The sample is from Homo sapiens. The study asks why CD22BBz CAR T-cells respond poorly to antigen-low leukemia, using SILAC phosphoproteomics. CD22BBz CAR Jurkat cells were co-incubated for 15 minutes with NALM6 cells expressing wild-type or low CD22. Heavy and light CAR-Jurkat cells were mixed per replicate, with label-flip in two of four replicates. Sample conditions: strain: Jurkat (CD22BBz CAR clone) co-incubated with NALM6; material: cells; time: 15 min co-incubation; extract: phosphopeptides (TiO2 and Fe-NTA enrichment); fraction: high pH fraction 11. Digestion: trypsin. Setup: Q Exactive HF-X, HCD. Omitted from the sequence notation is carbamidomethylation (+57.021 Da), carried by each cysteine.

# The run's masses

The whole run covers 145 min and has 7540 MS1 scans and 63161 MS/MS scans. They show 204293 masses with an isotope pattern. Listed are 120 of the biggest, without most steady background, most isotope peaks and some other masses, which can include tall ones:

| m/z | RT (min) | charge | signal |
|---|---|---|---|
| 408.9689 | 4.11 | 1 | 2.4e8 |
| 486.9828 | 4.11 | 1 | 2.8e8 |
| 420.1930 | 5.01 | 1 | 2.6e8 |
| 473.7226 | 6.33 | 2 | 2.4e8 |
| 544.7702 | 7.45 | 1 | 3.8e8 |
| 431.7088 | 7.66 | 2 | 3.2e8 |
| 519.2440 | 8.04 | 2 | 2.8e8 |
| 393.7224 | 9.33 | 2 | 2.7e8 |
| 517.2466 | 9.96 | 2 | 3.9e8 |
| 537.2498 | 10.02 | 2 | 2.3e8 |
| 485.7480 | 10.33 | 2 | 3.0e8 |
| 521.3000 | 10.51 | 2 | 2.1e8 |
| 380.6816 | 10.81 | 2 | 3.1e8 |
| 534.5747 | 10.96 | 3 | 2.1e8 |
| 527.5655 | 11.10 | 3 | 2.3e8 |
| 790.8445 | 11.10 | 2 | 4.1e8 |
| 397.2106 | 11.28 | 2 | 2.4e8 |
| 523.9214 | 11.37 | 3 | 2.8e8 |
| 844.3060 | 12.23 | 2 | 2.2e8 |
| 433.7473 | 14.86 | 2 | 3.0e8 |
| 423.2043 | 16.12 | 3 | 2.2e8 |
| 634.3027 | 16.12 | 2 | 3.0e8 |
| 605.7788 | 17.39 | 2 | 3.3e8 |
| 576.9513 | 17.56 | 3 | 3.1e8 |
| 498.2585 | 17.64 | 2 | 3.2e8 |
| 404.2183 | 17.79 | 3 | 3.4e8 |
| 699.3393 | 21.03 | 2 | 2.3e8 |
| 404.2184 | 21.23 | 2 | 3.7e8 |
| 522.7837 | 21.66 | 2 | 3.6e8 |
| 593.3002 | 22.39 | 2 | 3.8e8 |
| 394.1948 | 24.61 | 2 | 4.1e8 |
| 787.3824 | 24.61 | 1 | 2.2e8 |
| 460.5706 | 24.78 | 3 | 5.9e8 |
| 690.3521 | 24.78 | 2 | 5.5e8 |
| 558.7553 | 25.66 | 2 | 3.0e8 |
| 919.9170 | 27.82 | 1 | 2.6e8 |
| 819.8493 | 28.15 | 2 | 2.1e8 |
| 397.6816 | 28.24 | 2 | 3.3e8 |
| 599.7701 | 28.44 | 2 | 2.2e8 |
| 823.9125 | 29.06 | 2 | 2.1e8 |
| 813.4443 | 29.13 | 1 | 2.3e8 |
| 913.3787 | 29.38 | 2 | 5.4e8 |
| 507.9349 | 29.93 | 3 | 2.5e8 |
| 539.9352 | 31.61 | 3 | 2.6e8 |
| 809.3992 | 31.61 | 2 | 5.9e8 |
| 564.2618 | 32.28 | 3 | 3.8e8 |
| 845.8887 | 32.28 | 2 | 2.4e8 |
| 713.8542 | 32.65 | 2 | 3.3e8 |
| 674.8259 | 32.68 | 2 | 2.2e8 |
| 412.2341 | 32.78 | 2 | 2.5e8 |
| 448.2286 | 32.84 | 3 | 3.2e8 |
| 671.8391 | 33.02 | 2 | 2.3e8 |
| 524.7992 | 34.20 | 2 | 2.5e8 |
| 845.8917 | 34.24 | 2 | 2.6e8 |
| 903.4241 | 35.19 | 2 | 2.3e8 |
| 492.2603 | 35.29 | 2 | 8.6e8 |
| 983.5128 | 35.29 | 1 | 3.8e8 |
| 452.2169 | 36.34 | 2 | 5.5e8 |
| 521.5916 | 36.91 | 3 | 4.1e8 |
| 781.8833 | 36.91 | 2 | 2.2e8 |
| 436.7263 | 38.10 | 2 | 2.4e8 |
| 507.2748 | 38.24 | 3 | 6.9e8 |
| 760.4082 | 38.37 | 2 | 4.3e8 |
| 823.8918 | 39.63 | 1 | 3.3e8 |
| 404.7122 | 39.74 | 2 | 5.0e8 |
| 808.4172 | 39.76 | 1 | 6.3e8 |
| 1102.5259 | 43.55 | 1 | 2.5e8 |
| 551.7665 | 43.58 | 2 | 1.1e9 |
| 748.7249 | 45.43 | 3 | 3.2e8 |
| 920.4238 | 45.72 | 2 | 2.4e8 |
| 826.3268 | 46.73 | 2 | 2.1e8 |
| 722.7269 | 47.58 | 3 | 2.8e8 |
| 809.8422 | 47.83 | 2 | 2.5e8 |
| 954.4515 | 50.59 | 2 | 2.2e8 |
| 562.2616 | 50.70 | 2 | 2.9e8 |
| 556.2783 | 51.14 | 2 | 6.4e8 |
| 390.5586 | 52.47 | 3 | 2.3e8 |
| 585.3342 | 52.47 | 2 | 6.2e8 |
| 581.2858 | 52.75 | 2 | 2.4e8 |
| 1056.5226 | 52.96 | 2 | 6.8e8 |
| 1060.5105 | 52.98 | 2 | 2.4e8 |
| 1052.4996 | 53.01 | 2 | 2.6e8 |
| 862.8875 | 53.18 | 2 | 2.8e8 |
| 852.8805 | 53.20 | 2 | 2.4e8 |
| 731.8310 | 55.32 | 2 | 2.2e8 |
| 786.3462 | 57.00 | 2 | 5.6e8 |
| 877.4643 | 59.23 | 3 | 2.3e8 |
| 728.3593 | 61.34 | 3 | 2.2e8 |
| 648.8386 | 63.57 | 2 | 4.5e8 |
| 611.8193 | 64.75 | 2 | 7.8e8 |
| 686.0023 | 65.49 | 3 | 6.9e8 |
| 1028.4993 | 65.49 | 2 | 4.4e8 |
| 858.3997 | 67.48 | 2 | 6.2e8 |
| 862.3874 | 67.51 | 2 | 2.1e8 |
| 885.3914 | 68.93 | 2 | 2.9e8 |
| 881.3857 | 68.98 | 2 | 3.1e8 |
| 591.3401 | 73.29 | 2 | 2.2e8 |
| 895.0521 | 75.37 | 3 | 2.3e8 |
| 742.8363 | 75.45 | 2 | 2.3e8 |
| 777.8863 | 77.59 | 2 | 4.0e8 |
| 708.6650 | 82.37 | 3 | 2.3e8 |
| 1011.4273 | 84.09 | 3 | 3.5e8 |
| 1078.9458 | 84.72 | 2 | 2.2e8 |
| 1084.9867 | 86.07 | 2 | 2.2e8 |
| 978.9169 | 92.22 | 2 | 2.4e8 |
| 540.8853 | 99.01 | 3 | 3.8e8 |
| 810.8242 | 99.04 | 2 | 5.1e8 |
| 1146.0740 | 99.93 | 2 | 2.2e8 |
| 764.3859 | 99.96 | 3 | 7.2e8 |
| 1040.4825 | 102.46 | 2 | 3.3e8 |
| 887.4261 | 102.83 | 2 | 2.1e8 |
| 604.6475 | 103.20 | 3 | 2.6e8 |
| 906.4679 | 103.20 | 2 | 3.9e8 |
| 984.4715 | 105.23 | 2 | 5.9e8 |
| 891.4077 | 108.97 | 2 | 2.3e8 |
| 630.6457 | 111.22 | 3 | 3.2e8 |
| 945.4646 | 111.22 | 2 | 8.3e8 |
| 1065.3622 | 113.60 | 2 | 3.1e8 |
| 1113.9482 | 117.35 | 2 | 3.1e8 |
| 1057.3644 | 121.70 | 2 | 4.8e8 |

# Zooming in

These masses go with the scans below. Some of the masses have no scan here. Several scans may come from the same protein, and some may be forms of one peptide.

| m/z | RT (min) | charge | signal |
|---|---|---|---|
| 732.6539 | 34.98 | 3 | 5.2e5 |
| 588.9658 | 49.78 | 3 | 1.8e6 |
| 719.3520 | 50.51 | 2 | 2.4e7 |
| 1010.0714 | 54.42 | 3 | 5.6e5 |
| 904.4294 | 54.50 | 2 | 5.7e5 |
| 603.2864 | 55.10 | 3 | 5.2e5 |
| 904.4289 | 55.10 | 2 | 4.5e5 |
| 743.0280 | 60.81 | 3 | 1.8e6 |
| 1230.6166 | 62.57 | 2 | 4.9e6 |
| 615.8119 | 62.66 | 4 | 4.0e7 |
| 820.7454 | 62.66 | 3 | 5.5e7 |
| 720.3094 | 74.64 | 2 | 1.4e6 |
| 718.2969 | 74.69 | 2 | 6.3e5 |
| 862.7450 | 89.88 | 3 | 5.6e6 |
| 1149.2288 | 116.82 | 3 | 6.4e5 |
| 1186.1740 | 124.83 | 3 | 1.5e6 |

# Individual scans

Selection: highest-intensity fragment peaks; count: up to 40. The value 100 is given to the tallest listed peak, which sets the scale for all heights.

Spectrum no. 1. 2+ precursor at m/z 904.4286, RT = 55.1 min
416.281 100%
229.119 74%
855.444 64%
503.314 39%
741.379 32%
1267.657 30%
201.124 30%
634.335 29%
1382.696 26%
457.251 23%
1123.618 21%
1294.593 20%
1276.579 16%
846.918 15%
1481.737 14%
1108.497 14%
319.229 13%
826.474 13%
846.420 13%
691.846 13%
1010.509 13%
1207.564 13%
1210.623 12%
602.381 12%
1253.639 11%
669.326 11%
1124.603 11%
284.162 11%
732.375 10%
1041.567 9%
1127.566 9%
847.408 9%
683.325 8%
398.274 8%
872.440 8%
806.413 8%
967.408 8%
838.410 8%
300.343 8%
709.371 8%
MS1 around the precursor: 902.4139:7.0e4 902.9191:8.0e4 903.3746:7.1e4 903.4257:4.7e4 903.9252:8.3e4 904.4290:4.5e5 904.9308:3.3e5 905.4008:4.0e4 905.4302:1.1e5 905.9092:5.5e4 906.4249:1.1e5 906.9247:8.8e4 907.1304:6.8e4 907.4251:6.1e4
Peak labels:
  201.12 a2
  229.12 b2
  284.16 internal-VSP
  319.23 y3
  398.27 y4-H2O
  416.28 y4
  503.31 y5
  602.38 y6
  634.34 y13-H3PO4++
  683.33 y13++
  691.85 y14-H3PO4++
  741.38 y15-H3PO4++
  826.47 y8
  855.44 precursor-H3PO4++
  1108.50 y10
  1207.56 b12-H3PO4
  1267.66 y13-H3PO4
  1294.59 b13-H3PO4
  1382.70 y14-H3PO4
Match: VEVDGSLS[+79.9663]DSHVSPPAK[+4.0251]
Posterior probability: 90%
Source protein: ATPase family AAA domain-containing protein 2B (ATAD2B, Q9ULI0)

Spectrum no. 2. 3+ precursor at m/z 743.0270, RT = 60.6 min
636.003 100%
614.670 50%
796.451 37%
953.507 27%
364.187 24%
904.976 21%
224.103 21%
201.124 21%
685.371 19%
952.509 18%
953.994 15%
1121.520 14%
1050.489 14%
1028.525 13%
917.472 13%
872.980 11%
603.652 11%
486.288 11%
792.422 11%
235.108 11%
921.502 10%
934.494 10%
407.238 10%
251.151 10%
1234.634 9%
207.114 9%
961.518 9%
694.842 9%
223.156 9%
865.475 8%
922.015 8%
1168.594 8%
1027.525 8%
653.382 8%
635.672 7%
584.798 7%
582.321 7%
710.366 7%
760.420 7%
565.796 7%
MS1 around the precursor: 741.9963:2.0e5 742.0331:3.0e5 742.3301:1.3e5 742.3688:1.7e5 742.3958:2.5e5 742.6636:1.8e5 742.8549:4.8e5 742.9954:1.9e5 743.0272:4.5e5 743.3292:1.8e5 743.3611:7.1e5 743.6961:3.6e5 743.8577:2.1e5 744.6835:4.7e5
Peak labels:
  224.10 b3-H3PO4
  636.00 y17+++
  685.37 y12++
  710.37 precursor-H3PO4+++
  760.42 y14-CH4SO++
  792.42 y14++
  904.98 y16++
  921.50 y17-CH4SO++
  953.51 y17++
Match: S[+79.9663]PGPPQVDGTPTM[+15.9949]SLER[+6.0201]PPR[+6.0201]
Posterior probability: 60%
Source protein: Phosphoinositide 3-kinase adapter protein 1 (PIK3AP1, Q6ZUJ8), if the peptide is right

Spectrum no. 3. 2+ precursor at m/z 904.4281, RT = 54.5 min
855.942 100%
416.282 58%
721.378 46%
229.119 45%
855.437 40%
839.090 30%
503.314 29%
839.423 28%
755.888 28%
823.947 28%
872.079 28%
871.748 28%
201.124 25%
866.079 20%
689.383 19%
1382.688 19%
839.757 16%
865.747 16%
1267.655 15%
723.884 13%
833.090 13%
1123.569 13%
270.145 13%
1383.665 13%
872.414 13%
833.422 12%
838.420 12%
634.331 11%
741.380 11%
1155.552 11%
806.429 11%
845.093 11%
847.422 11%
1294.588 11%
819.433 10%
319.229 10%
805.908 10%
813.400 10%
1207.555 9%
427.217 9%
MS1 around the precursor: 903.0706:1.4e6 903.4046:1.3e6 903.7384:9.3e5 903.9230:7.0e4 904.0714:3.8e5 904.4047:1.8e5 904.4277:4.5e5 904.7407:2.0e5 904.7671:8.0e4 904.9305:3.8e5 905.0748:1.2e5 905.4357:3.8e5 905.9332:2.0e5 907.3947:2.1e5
Peak labels:
  201.12 a2
  229.12 b2
  319.23 y3
  416.28 y4
  503.31 y5
  634.33 y13-H3PO4++
  741.38 y15-H3PO4++
  805.91 y16-H3PO4++
  855.44 precursor-H3PO4++
  1207.56 b12-H3PO4
  1267.66 y13-H3PO4
  1294.59 b13-H3PO4
  1382.69 y14-H3PO4
Match: VEVDGSLSDS[+79.9663]HVSPPAK[+4.0251]
Posterior probability: 35%
Close rivals: VEVDGSLS[+79.9663]DSHVSPPAK[+4.0251] (30%); VEVDGS[+79.9663]LSDSHVSPPAK[+4.0251] (20%)
The site of the modification is ambiguous.
Source protein: ATPase family AAA domain-containing protein 2B (ATAD2B, Q9ULI0)

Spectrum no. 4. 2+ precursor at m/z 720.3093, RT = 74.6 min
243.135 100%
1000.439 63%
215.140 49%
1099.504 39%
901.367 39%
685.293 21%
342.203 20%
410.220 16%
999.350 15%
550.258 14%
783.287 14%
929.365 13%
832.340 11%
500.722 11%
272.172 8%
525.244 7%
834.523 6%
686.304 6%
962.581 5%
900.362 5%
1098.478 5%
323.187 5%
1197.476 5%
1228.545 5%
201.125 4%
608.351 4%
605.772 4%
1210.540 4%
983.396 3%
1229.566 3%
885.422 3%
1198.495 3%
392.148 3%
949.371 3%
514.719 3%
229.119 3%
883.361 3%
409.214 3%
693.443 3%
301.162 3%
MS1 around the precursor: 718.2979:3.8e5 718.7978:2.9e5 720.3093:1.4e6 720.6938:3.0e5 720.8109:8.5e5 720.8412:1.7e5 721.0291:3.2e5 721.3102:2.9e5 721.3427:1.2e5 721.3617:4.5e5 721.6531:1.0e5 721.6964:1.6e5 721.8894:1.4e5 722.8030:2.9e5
Peak labels:
  201.13 internal-EV-CO
  215.14 a2
  229.12 internal-EV
  243.14 b2
  323.19 y3
  342.20 b3
  410.22 y4
  500.72 y9-H3PO4++
  525.24 y5
  550.26 y10-H3PO4++
  832.34 y7
  901.37 y8-H3PO4
  999.35 y8
  1000.44 y9-H3PO4
  1099.50 y10-H3PO4
  1197.48 y10
  1228.55 y11-H3PO4
Match: LEVVS[+79.9663]FCDSGDK[+4.0251]
Posterior probability: 99%
Source protein: ATPase family AAA domain-containing protein 2B (ATAD2B, Q9ULI0)

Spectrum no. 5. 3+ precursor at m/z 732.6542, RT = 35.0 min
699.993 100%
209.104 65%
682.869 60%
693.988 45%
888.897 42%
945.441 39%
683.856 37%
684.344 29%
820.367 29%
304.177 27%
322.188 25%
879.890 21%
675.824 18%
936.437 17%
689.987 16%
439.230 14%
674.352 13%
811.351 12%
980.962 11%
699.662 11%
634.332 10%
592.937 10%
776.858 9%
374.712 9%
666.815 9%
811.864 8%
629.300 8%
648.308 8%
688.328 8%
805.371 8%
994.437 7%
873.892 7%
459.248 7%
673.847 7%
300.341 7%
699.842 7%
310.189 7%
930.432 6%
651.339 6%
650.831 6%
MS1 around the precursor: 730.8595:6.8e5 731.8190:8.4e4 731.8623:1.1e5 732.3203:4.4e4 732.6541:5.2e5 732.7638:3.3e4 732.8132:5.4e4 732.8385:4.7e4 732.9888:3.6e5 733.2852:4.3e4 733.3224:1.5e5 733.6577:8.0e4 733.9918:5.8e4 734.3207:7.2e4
Peak labels:
  209.10 b2
  304.18 b3-H2O
  310.19 y4++
  322.19 b3
  374.71 y5++
  439.23 y6++
  459.25 b4
  675.82 y11-H3PO4++
  699.99 precursor-H3PO4+++
  776.86 y13-H3PO4++
  820.37 y14-H3PO4++
  888.90 y15-H3PO4++
  945.44 y16-H3PO4++
  980.96 y17-H3PO4++
  994.44 y16++
Match: HAIHSSDTTS[+79.9663]SDEER[+6.0201]FER[+6.0201]
Posterior probability: 30%
Close rivals: HAIHSSDTTSS[+79.9663]DEER[+6.0201]FER[+6.0201] (30%); HAIHSSDT[+79.9663]TSSDEER[+6.0201]FER[+6.0201] (20%); HAIHSSDTT[+79.9663]SSDEER[+6.0201]FER[+6.0201] (10%)
The site of the modification is ambiguous.
Source protein: ATPase family AAA domain-containing protein 2B (ATAD2B, Q9ULI0)

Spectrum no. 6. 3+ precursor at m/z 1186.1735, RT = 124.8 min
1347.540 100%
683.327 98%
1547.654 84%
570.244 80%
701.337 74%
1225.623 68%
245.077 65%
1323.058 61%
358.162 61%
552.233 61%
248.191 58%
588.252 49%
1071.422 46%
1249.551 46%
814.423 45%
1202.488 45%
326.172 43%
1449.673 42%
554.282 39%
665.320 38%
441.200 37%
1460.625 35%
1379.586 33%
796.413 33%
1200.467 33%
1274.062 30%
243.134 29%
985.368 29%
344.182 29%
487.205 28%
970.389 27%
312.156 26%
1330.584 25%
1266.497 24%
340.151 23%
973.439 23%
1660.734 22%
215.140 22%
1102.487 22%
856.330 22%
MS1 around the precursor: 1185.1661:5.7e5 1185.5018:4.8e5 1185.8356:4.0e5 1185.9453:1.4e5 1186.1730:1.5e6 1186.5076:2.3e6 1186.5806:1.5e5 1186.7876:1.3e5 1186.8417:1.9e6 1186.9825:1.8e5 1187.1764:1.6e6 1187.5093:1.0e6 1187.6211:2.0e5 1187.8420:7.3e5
Peak labels:
  215.14 internal-TL
  243.13 internal-IE
  245.08 b2
  248.19 y2
  326.17 internal-IET-H2O
  340.15 b3-H2O
  344.18 internal-IET
  358.16 b3
  487.21 b4
  570.24 b5-H2O
  588.25 b5
  683.33 b6-H2O
  701.34 b6
  796.41 b7-H2O
  814.42 b7
  856.33 y7
  973.44 y9-H3PO4
  1071.42 y9
  1102.49 y10-H3PO4
  1200.47 y10
  1249.55 y11-H3PO4
  1323.06 y23-H3PO4++
  1347.54 y11
  1449.67 y13-H3PO4
  1460.63 y12
  1547.65 y13
  1660.73 y14
Match: EDIETLILEDS[+79.9663]EDENALSIFETNCHSGS[+79.9663]PK[+4.0251]
Posterior probability: 80%
Close rivals: EDIETLILEDS[+79.9663]EDENALSIFETNCHS[+79.9663]GSPK[+4.0251] (20%)
The site of the modification is ambiguous.
Source protein: ATPase family AAA domain-containing protein 2B (ATAD2B, Q9ULI0)

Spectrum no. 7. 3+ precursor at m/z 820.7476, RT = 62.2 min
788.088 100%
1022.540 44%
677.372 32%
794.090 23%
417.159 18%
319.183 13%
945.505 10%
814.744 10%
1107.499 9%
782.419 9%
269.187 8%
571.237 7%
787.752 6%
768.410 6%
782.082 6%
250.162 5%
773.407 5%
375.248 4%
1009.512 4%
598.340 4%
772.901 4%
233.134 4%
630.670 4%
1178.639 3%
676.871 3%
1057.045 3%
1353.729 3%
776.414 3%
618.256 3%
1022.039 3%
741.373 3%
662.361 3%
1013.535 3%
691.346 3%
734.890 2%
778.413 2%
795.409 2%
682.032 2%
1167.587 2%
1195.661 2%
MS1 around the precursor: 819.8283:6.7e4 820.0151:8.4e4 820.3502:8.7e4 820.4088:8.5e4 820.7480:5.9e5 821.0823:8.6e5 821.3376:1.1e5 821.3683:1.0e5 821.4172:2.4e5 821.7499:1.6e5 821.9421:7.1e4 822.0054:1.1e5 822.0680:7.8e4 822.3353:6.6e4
Peak labels:
  233.13 b2-NH3
  250.16 b2
  269.19 y4++
  319.18 b3-H3PO4
  375.25 y3
  417.16 b3
  571.24 b5
  598.34 y10++
  677.37 y12++
  682.03 y19+++
  734.89 y13++
  788.09 precursor-H3PO4+++
  814.74 precursor-H2O+++
  945.51 y17++
  1009.51 b10-H3PO4
  1013.54 y19-H2O++
  1022.54 y19++
  1057.05 y20-H3PO4++
  1107.50 b10
  1167.59 b12-H3PO4
  1178.64 y10-NH3
  1195.66 y10
  1353.73 y12
Match: SR[+6.0201]S[+79.9663]PGPPQVDGTPTMSLER[+6.0201]PPR[+6.0201]
Posterior probability: 90%
Source protein: Phosphoinositide 3-kinase adapter protein 1 (PIK3AP1, Q6ZUJ8)

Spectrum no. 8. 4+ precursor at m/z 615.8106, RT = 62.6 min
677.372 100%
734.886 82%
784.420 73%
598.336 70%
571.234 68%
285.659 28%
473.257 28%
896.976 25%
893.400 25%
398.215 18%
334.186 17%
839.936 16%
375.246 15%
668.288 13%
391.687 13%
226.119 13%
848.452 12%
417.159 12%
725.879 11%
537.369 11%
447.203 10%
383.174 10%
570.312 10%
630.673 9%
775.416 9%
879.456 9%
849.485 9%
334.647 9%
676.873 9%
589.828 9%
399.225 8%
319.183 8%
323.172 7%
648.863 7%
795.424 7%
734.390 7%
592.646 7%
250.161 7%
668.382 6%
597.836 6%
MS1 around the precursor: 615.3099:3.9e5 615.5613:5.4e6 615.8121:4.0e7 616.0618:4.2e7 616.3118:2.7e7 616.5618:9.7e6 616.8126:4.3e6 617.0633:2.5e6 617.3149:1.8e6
Same neutral mass as scan 7, at another charge and at about the same time. Shared peaks include scan 7's b2, b3, b5, y3, y10++, y12++ and y13++.
Peak labels:
  226.12 internal-PQ
  250.16 b2
  285.66 b6-H3PO4++
  319.18 b3-H3PO4
  323.17 internal-PPQ
  334.19 b7-H3PO4++
  334.65 b6++
  375.25 y3
  383.17 b7++
  398.22 b8-H3PO4++
  399.23 y10+++
  417.16 b3
  447.20 b8++
  473.26 b5-H3PO4
  537.37 y4
  570.31 b6-H3PO4
  571.23 b5
  589.83 y10-NH3++
  598.34 y10++
  630.67 y17+++
  648.86 y11++
  668.29 b6
  677.37 y12++
  725.88 y13-H2O++
  734.89 y13++
  775.42 y14-H2O++
  784.42 y14++
  795.42 b8-H3PO4
  839.94 y15-NH3++
  848.45 y15++
  893.40 b8
  896.98 y16++
Match: SR[+6.0201]S[+79.9663]PGPPQVDGTPTMSLER[+6.0201]PPR[+6.0201]
Posterior probability: 98%
Source protein: Phosphoinositide 3-kinase adapter protein 1 (PIK3AP1, Q6ZUJ8)

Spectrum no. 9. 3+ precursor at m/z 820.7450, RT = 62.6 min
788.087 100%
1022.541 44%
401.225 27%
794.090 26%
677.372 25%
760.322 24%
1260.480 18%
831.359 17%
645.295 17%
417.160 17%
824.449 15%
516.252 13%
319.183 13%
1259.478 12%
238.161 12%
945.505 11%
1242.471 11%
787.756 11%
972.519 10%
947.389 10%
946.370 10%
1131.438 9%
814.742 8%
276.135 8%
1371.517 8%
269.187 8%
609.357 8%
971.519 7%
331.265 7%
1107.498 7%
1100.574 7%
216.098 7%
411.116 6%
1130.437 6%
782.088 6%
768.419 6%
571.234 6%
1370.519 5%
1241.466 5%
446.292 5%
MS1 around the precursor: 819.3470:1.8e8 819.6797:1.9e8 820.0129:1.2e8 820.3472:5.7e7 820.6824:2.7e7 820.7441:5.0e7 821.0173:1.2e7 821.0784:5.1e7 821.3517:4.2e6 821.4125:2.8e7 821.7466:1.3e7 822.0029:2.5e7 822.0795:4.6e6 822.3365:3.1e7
Same neutral mass as scan 8, at another charge and at about the same time. Recurring here: that scan's b3, b5 and y12++.
Peak labels:
  269.19 y4++
  319.18 b3-H3PO4
  417.16 b3
  571.23 b5
  677.37 y12++
  788.09 precursor-H3PO4+++
  814.74 precursor-H2O+++
  945.51 y17++
  1022.54 y19++
  1107.50 b10
Match: SR[+6.0201]S[+79.9663]PGPPQVDGTPTMSLER[+6.0201]PPR[+6.0201]
Posterior probability: 60%
Source protein: Phosphoinositide 3-kinase adapter protein 1 (PIK3AP1, Q6ZUJ8), if the peptide is right

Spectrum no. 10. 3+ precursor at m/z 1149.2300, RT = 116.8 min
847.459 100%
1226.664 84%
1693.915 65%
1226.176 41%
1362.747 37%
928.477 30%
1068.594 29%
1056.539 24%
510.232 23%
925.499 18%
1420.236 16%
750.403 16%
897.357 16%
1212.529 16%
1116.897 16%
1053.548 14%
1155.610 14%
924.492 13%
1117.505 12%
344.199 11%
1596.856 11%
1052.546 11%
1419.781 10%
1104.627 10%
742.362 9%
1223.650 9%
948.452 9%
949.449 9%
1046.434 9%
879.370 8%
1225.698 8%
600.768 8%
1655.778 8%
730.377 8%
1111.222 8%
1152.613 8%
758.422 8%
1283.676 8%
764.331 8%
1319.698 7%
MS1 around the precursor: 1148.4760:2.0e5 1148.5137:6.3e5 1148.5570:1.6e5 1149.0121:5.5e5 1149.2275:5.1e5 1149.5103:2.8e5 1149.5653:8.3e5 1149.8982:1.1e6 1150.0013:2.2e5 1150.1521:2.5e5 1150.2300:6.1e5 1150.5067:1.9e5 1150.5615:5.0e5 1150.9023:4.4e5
Peak labels:
  344.20 internal-PVF
  510.23 b7-H3PO4
  750.40 y17++
  847.46 y19++
  897.36 b12-H3PO4
  1068.59 y23++
  1212.53 b15-H3PO4
  1226.18 y26++
  1283.68 y27++
  1362.75 y16
  1596.86 y18
  1693.92 y19
Match: GS[+79.9663]PTGGAGGSADPFAPVFVPPHPGISGGLGGALSGASR[+6.0201]
Posterior probability: 45%
Close rivals: GSPTGGAGGS[+79.9663]ADPFAPVFVPPHPGISGGLGGALSGASR[+6.0201] (5%); GSPT[+79.9663]GGAGGSADPFAPVFVPPHPGISGGLGGALSGASR[+6.0201] (5%)
The site of the modification is ambiguous.
Source protein: SH3 and multiple ankyrin repeat domains protein 1 (SHANK1, Q9Y566), if the peptide is right

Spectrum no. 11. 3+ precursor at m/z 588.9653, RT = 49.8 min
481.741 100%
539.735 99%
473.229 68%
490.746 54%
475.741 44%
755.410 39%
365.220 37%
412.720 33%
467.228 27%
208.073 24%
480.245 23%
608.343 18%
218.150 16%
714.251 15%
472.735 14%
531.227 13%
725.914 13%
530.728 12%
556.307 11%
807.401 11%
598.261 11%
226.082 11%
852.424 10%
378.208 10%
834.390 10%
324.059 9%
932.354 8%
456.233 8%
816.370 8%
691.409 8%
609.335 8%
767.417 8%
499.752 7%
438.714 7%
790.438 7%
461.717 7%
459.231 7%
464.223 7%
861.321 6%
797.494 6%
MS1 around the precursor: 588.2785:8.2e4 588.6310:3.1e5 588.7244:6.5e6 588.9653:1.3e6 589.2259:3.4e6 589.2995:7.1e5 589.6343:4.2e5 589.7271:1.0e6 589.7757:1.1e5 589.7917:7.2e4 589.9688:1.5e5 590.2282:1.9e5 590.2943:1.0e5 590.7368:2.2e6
Peak labels:
  499.75 b8-H3PO4++
  539.74 b8-H2O++
  556.31 precursor-H3PO4+++
  691.41 y10++
  725.91 y11-H3PO4++
  790.44 y12-H3PO4++
  797.49 y6
Match: SES[+79.9663]FR[+6.0201]FQQENLK[+4.0251]R[+6.0201]
Posterior probability: 80%
Source protein: Phosphoinositide 3-kinase adapter protein 1 (PIK3AP1, Q6ZUJ8), if the peptide is right

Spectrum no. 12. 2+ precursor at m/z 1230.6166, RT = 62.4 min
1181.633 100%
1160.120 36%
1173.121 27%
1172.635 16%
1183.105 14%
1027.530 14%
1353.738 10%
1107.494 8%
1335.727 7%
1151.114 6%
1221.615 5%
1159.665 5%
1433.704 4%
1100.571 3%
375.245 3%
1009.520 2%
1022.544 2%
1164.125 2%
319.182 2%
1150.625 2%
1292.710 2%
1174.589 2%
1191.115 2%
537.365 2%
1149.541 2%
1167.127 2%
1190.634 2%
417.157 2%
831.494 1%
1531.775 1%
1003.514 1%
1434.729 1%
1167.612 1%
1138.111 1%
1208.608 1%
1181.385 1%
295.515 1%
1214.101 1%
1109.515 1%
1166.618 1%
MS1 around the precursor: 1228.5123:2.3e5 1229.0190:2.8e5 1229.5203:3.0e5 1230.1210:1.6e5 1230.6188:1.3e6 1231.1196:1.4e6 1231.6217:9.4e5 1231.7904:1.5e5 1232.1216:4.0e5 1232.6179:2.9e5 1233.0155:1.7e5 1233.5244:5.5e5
The same neutral mass as scan 7, in a different charge state and at about the same time. Shared peaks include that scan's b3, b10, y3, y12 and y19++.
Peak labels:
  319.18 b3-H3PO4
  375.25 y3
  417.16 b3
  537.37 y4
  1009.52 b10-H3PO4
  1022.54 y19++
  1107.49 b10
  1138.11 y21-H3PO4++
  1181.63 precursor-H3PO4++
  1221.62 precursor-H2O++
  1335.73 y12-H2O
  1353.74 y12
Match: SR[+6.0201]S[+79.9663]PGPPQVDGTPTMSLER[+6.0201]PPR[+6.0201]
Posterior probability: 50%
Close rivals: S[+79.9663]R[+6.0201]SPGPPQVDGTPTMSLER[+6.0201]PPR[+6.0201] (5%)
The site of the modification is ambiguous.
Source protein: Phosphoinositide 3-kinase adapter protein 1 (PIK3AP1, Q6ZUJ8), if the peptide is right

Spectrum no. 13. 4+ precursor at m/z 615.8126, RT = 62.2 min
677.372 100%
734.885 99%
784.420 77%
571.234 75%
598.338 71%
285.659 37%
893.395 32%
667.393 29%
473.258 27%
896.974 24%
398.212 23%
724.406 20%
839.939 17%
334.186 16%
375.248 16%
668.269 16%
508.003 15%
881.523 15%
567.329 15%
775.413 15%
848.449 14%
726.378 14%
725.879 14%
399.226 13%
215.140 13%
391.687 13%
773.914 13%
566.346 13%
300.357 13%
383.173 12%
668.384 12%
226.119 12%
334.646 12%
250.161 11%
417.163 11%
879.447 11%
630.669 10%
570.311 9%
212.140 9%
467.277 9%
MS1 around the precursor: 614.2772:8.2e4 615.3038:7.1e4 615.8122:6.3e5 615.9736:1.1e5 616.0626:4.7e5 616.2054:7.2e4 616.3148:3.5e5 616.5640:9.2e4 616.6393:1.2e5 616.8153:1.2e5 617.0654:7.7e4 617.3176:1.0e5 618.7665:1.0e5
Same neutral mass as scan 7, in a different charge state and at about the same time. The peaks in common include that scan's b2, b3, b5, y3, y10++, y12++ and y13++.
Peak labels:
  226.12 internal-PQ
  250.16 b2
  285.66 b6-H3PO4++
  334.19 b7-H3PO4++
  334.65 b6++
  375.25 y3
  383.17 b7++
  398.21 b8-H3PO4++
  399.23 y10+++
  417.16 b3
  473.26 b5-H3PO4
  570.31 b6-H3PO4
  571.23 b5
  598.34 y10++
  630.67 y17+++
  677.37 y12++
  725.88 y13-H2O++
  726.38 y13-NH3++
  734.89 y13++
  775.41 y14-H2O++
  784.42 y14++
  839.94 y15-NH3++
  848.45 y15++
  893.40 b8
  896.97 y16++
Match: SR[+6.0201]S[+79.9663]PGPPQVDGTPTMSLER[+6.0201]PPR[+6.0201]
Posterior probability: 90%
Source protein: Phosphoinositide 3-kinase adapter protein 1 (PIK3AP1, Q6ZUJ8)

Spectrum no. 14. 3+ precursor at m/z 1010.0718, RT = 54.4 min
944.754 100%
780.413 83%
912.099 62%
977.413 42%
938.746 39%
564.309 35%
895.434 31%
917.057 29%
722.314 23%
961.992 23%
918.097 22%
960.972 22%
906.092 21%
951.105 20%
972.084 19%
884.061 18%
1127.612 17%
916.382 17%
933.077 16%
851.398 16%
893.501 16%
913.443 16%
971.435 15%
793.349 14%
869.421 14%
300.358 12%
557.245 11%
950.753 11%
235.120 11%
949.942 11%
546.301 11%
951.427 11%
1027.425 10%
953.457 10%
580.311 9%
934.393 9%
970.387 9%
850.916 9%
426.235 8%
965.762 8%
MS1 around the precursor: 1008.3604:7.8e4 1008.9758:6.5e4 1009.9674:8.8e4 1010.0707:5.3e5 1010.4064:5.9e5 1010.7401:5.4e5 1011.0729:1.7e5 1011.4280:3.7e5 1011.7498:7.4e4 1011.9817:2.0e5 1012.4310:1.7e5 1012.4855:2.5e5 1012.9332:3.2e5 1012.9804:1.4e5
Peak labels:
  546.30 y5
  564.31 y10++
  780.41 y7
  850.92 y15++
  893.50 y8
  949.94 y17-H3PO4++
  977.41 precursor-H3PO4+++
  1127.61 y10
Match: LS[+79.9663]PERS[+79.9663]SDS[+79.9663]ESNENEPHLPHGVSQR
Posterior probability: 35%
Close rivals: LS[+79.9663]PERSS[+79.9663]DS[+79.9663]ESNENEPHLPHGVSQR (25%); LS[+79.9663]PERSS[+79.9663]DSES[+79.9663]NENEPHLPHGVSQR (5%); LS[+79.9663]PERS[+79.9663]SDSES[+79.9663]NENEPHLPHGVSQR (5%)
The site of the modification is ambiguous.
Source protein: Zinc phosphodiesterase ELAC protein 2 (ELAC2, Q9BQ52), if the peptide is right

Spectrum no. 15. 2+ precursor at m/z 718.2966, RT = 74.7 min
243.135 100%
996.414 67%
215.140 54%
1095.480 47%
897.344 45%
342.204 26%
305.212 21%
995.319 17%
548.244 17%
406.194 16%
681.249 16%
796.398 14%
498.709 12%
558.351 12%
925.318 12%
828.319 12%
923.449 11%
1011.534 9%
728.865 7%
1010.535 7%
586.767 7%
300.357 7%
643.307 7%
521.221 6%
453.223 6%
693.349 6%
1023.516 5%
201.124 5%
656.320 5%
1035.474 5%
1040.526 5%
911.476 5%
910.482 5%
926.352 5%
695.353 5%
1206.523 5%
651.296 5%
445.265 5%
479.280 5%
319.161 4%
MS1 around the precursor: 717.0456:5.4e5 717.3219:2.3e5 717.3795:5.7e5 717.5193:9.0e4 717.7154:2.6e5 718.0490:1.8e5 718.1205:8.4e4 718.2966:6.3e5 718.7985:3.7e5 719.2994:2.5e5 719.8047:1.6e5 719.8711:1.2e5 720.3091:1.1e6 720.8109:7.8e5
Against scan 4, this peptide measures about 4.03 Da lighter. Shared peaks include that scan's b2 and b3. Shifted by that mass: scan 4's y3 to 319.16, y4 to 406.19, y5 to 521.22, y7 to 828.32, y8 to 995.32.
Peak labels:
  215.14 a2
  243.14 b2
  319.16 y3
  342.20 b3
  406.19 y4
  498.71 y9-H3PO4++
  521.22 y5
  548.24 y10-H3PO4++
  681.25 y6
  828.32 y7
  995.32 y8
  996.41 y9-H3PO4
  1095.48 y10-H3PO4
Match: LEVVS[+79.9663]FCDSGDK
Posterior probability: 99%
Source protein: ATPase family AAA domain-containing protein 2B (ATAD2B, Q9ULI0)

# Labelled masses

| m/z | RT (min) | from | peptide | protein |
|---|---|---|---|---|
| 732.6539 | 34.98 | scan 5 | HAIHSSDTTS[+79.9663]SDEER[+6.0201]FER[+6.0201] (site uncertain) | ATAD2B |
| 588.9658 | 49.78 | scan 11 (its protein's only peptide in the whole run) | SES[+79.9663]FR[+6.0201]FQQENLK[+4.0251]R[+6.0201] (uncertain) | PIK3AP1, if the peptide is right (rests on one peptide) |
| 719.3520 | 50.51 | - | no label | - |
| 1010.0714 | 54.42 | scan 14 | LS[+79.9663]PERS[+79.9663]SDS[+79.9663]ESNENEPHLPHGVSQR (only a guess) | ELAC2, if the peptide is right |
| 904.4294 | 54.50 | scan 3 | VEVDGSLSDS[+79.9663]HVSPPAK[+4.0251] (site uncertain) | ATAD2B |
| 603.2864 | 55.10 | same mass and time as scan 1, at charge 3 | VEVDGSLS[+79.9663]DSHVSPPAK[+4.0251] | ATAD2B |
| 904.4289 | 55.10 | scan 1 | VEVDGSLS[+79.9663]DSHVSPPAK[+4.0251] | ATAD2B |
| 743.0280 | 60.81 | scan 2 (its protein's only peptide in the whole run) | S[+79.9663]PGPPQVDGTPTM[+15.9949]SLER[+6.0201]PPR[+6.0201] (uncertain) | PIK3AP1, if the peptide is right (rests on one peptide) |
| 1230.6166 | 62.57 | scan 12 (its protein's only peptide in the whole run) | SR[+6.0201]S[+79.9663]PGPPQVDGTPTMSLER[+6.0201]PPR[+6.0201] (uncertain) | PIK3AP1, if the peptide is right (rests on one peptide) |
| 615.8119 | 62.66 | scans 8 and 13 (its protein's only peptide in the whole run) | SR[+6.0201]S[+79.9663]PGPPQVDGTPTMSLER[+6.0201]PPR[+6.0201] | PIK3AP1 (rests on one peptide) |
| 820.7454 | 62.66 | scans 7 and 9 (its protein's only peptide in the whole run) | SR[+6.0201]S[+79.9663]PGPPQVDGTPTMSLER[+6.0201]PPR[+6.0201] | PIK3AP1 (rests on one peptide) |
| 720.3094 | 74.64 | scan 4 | LEVVS[+79.9663]FCDSGDK[+4.0251] | ATAD2B |
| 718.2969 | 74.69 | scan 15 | LEVVS[+79.9663]FCDSGDK | ATAD2B |
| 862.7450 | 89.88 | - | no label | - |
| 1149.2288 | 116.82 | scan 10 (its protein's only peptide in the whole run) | GS[+79.9663]PTGGAGGSADPFAPVFVPPHPGISGGLGGALSGASR[+6.0201] (only a guess) | SHANK1, if the peptide is right (rests on one peptide) |
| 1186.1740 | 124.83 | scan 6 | EDIETLILEDS[+79.9663]EDENALSIFETNCHSGS[+79.9663]PK[+4.0251] (site uncertain) | ATAD2B |

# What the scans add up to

- Scans 1, 3, 4, 5, 6 and 15: 4 peptides of ATPase family AAA domain-containing protein 2B (ATAD2B, Q9ULI0). These scans cover residues 74-90, 330-347, 710-739 and 1290-1301 of its 1458 residues.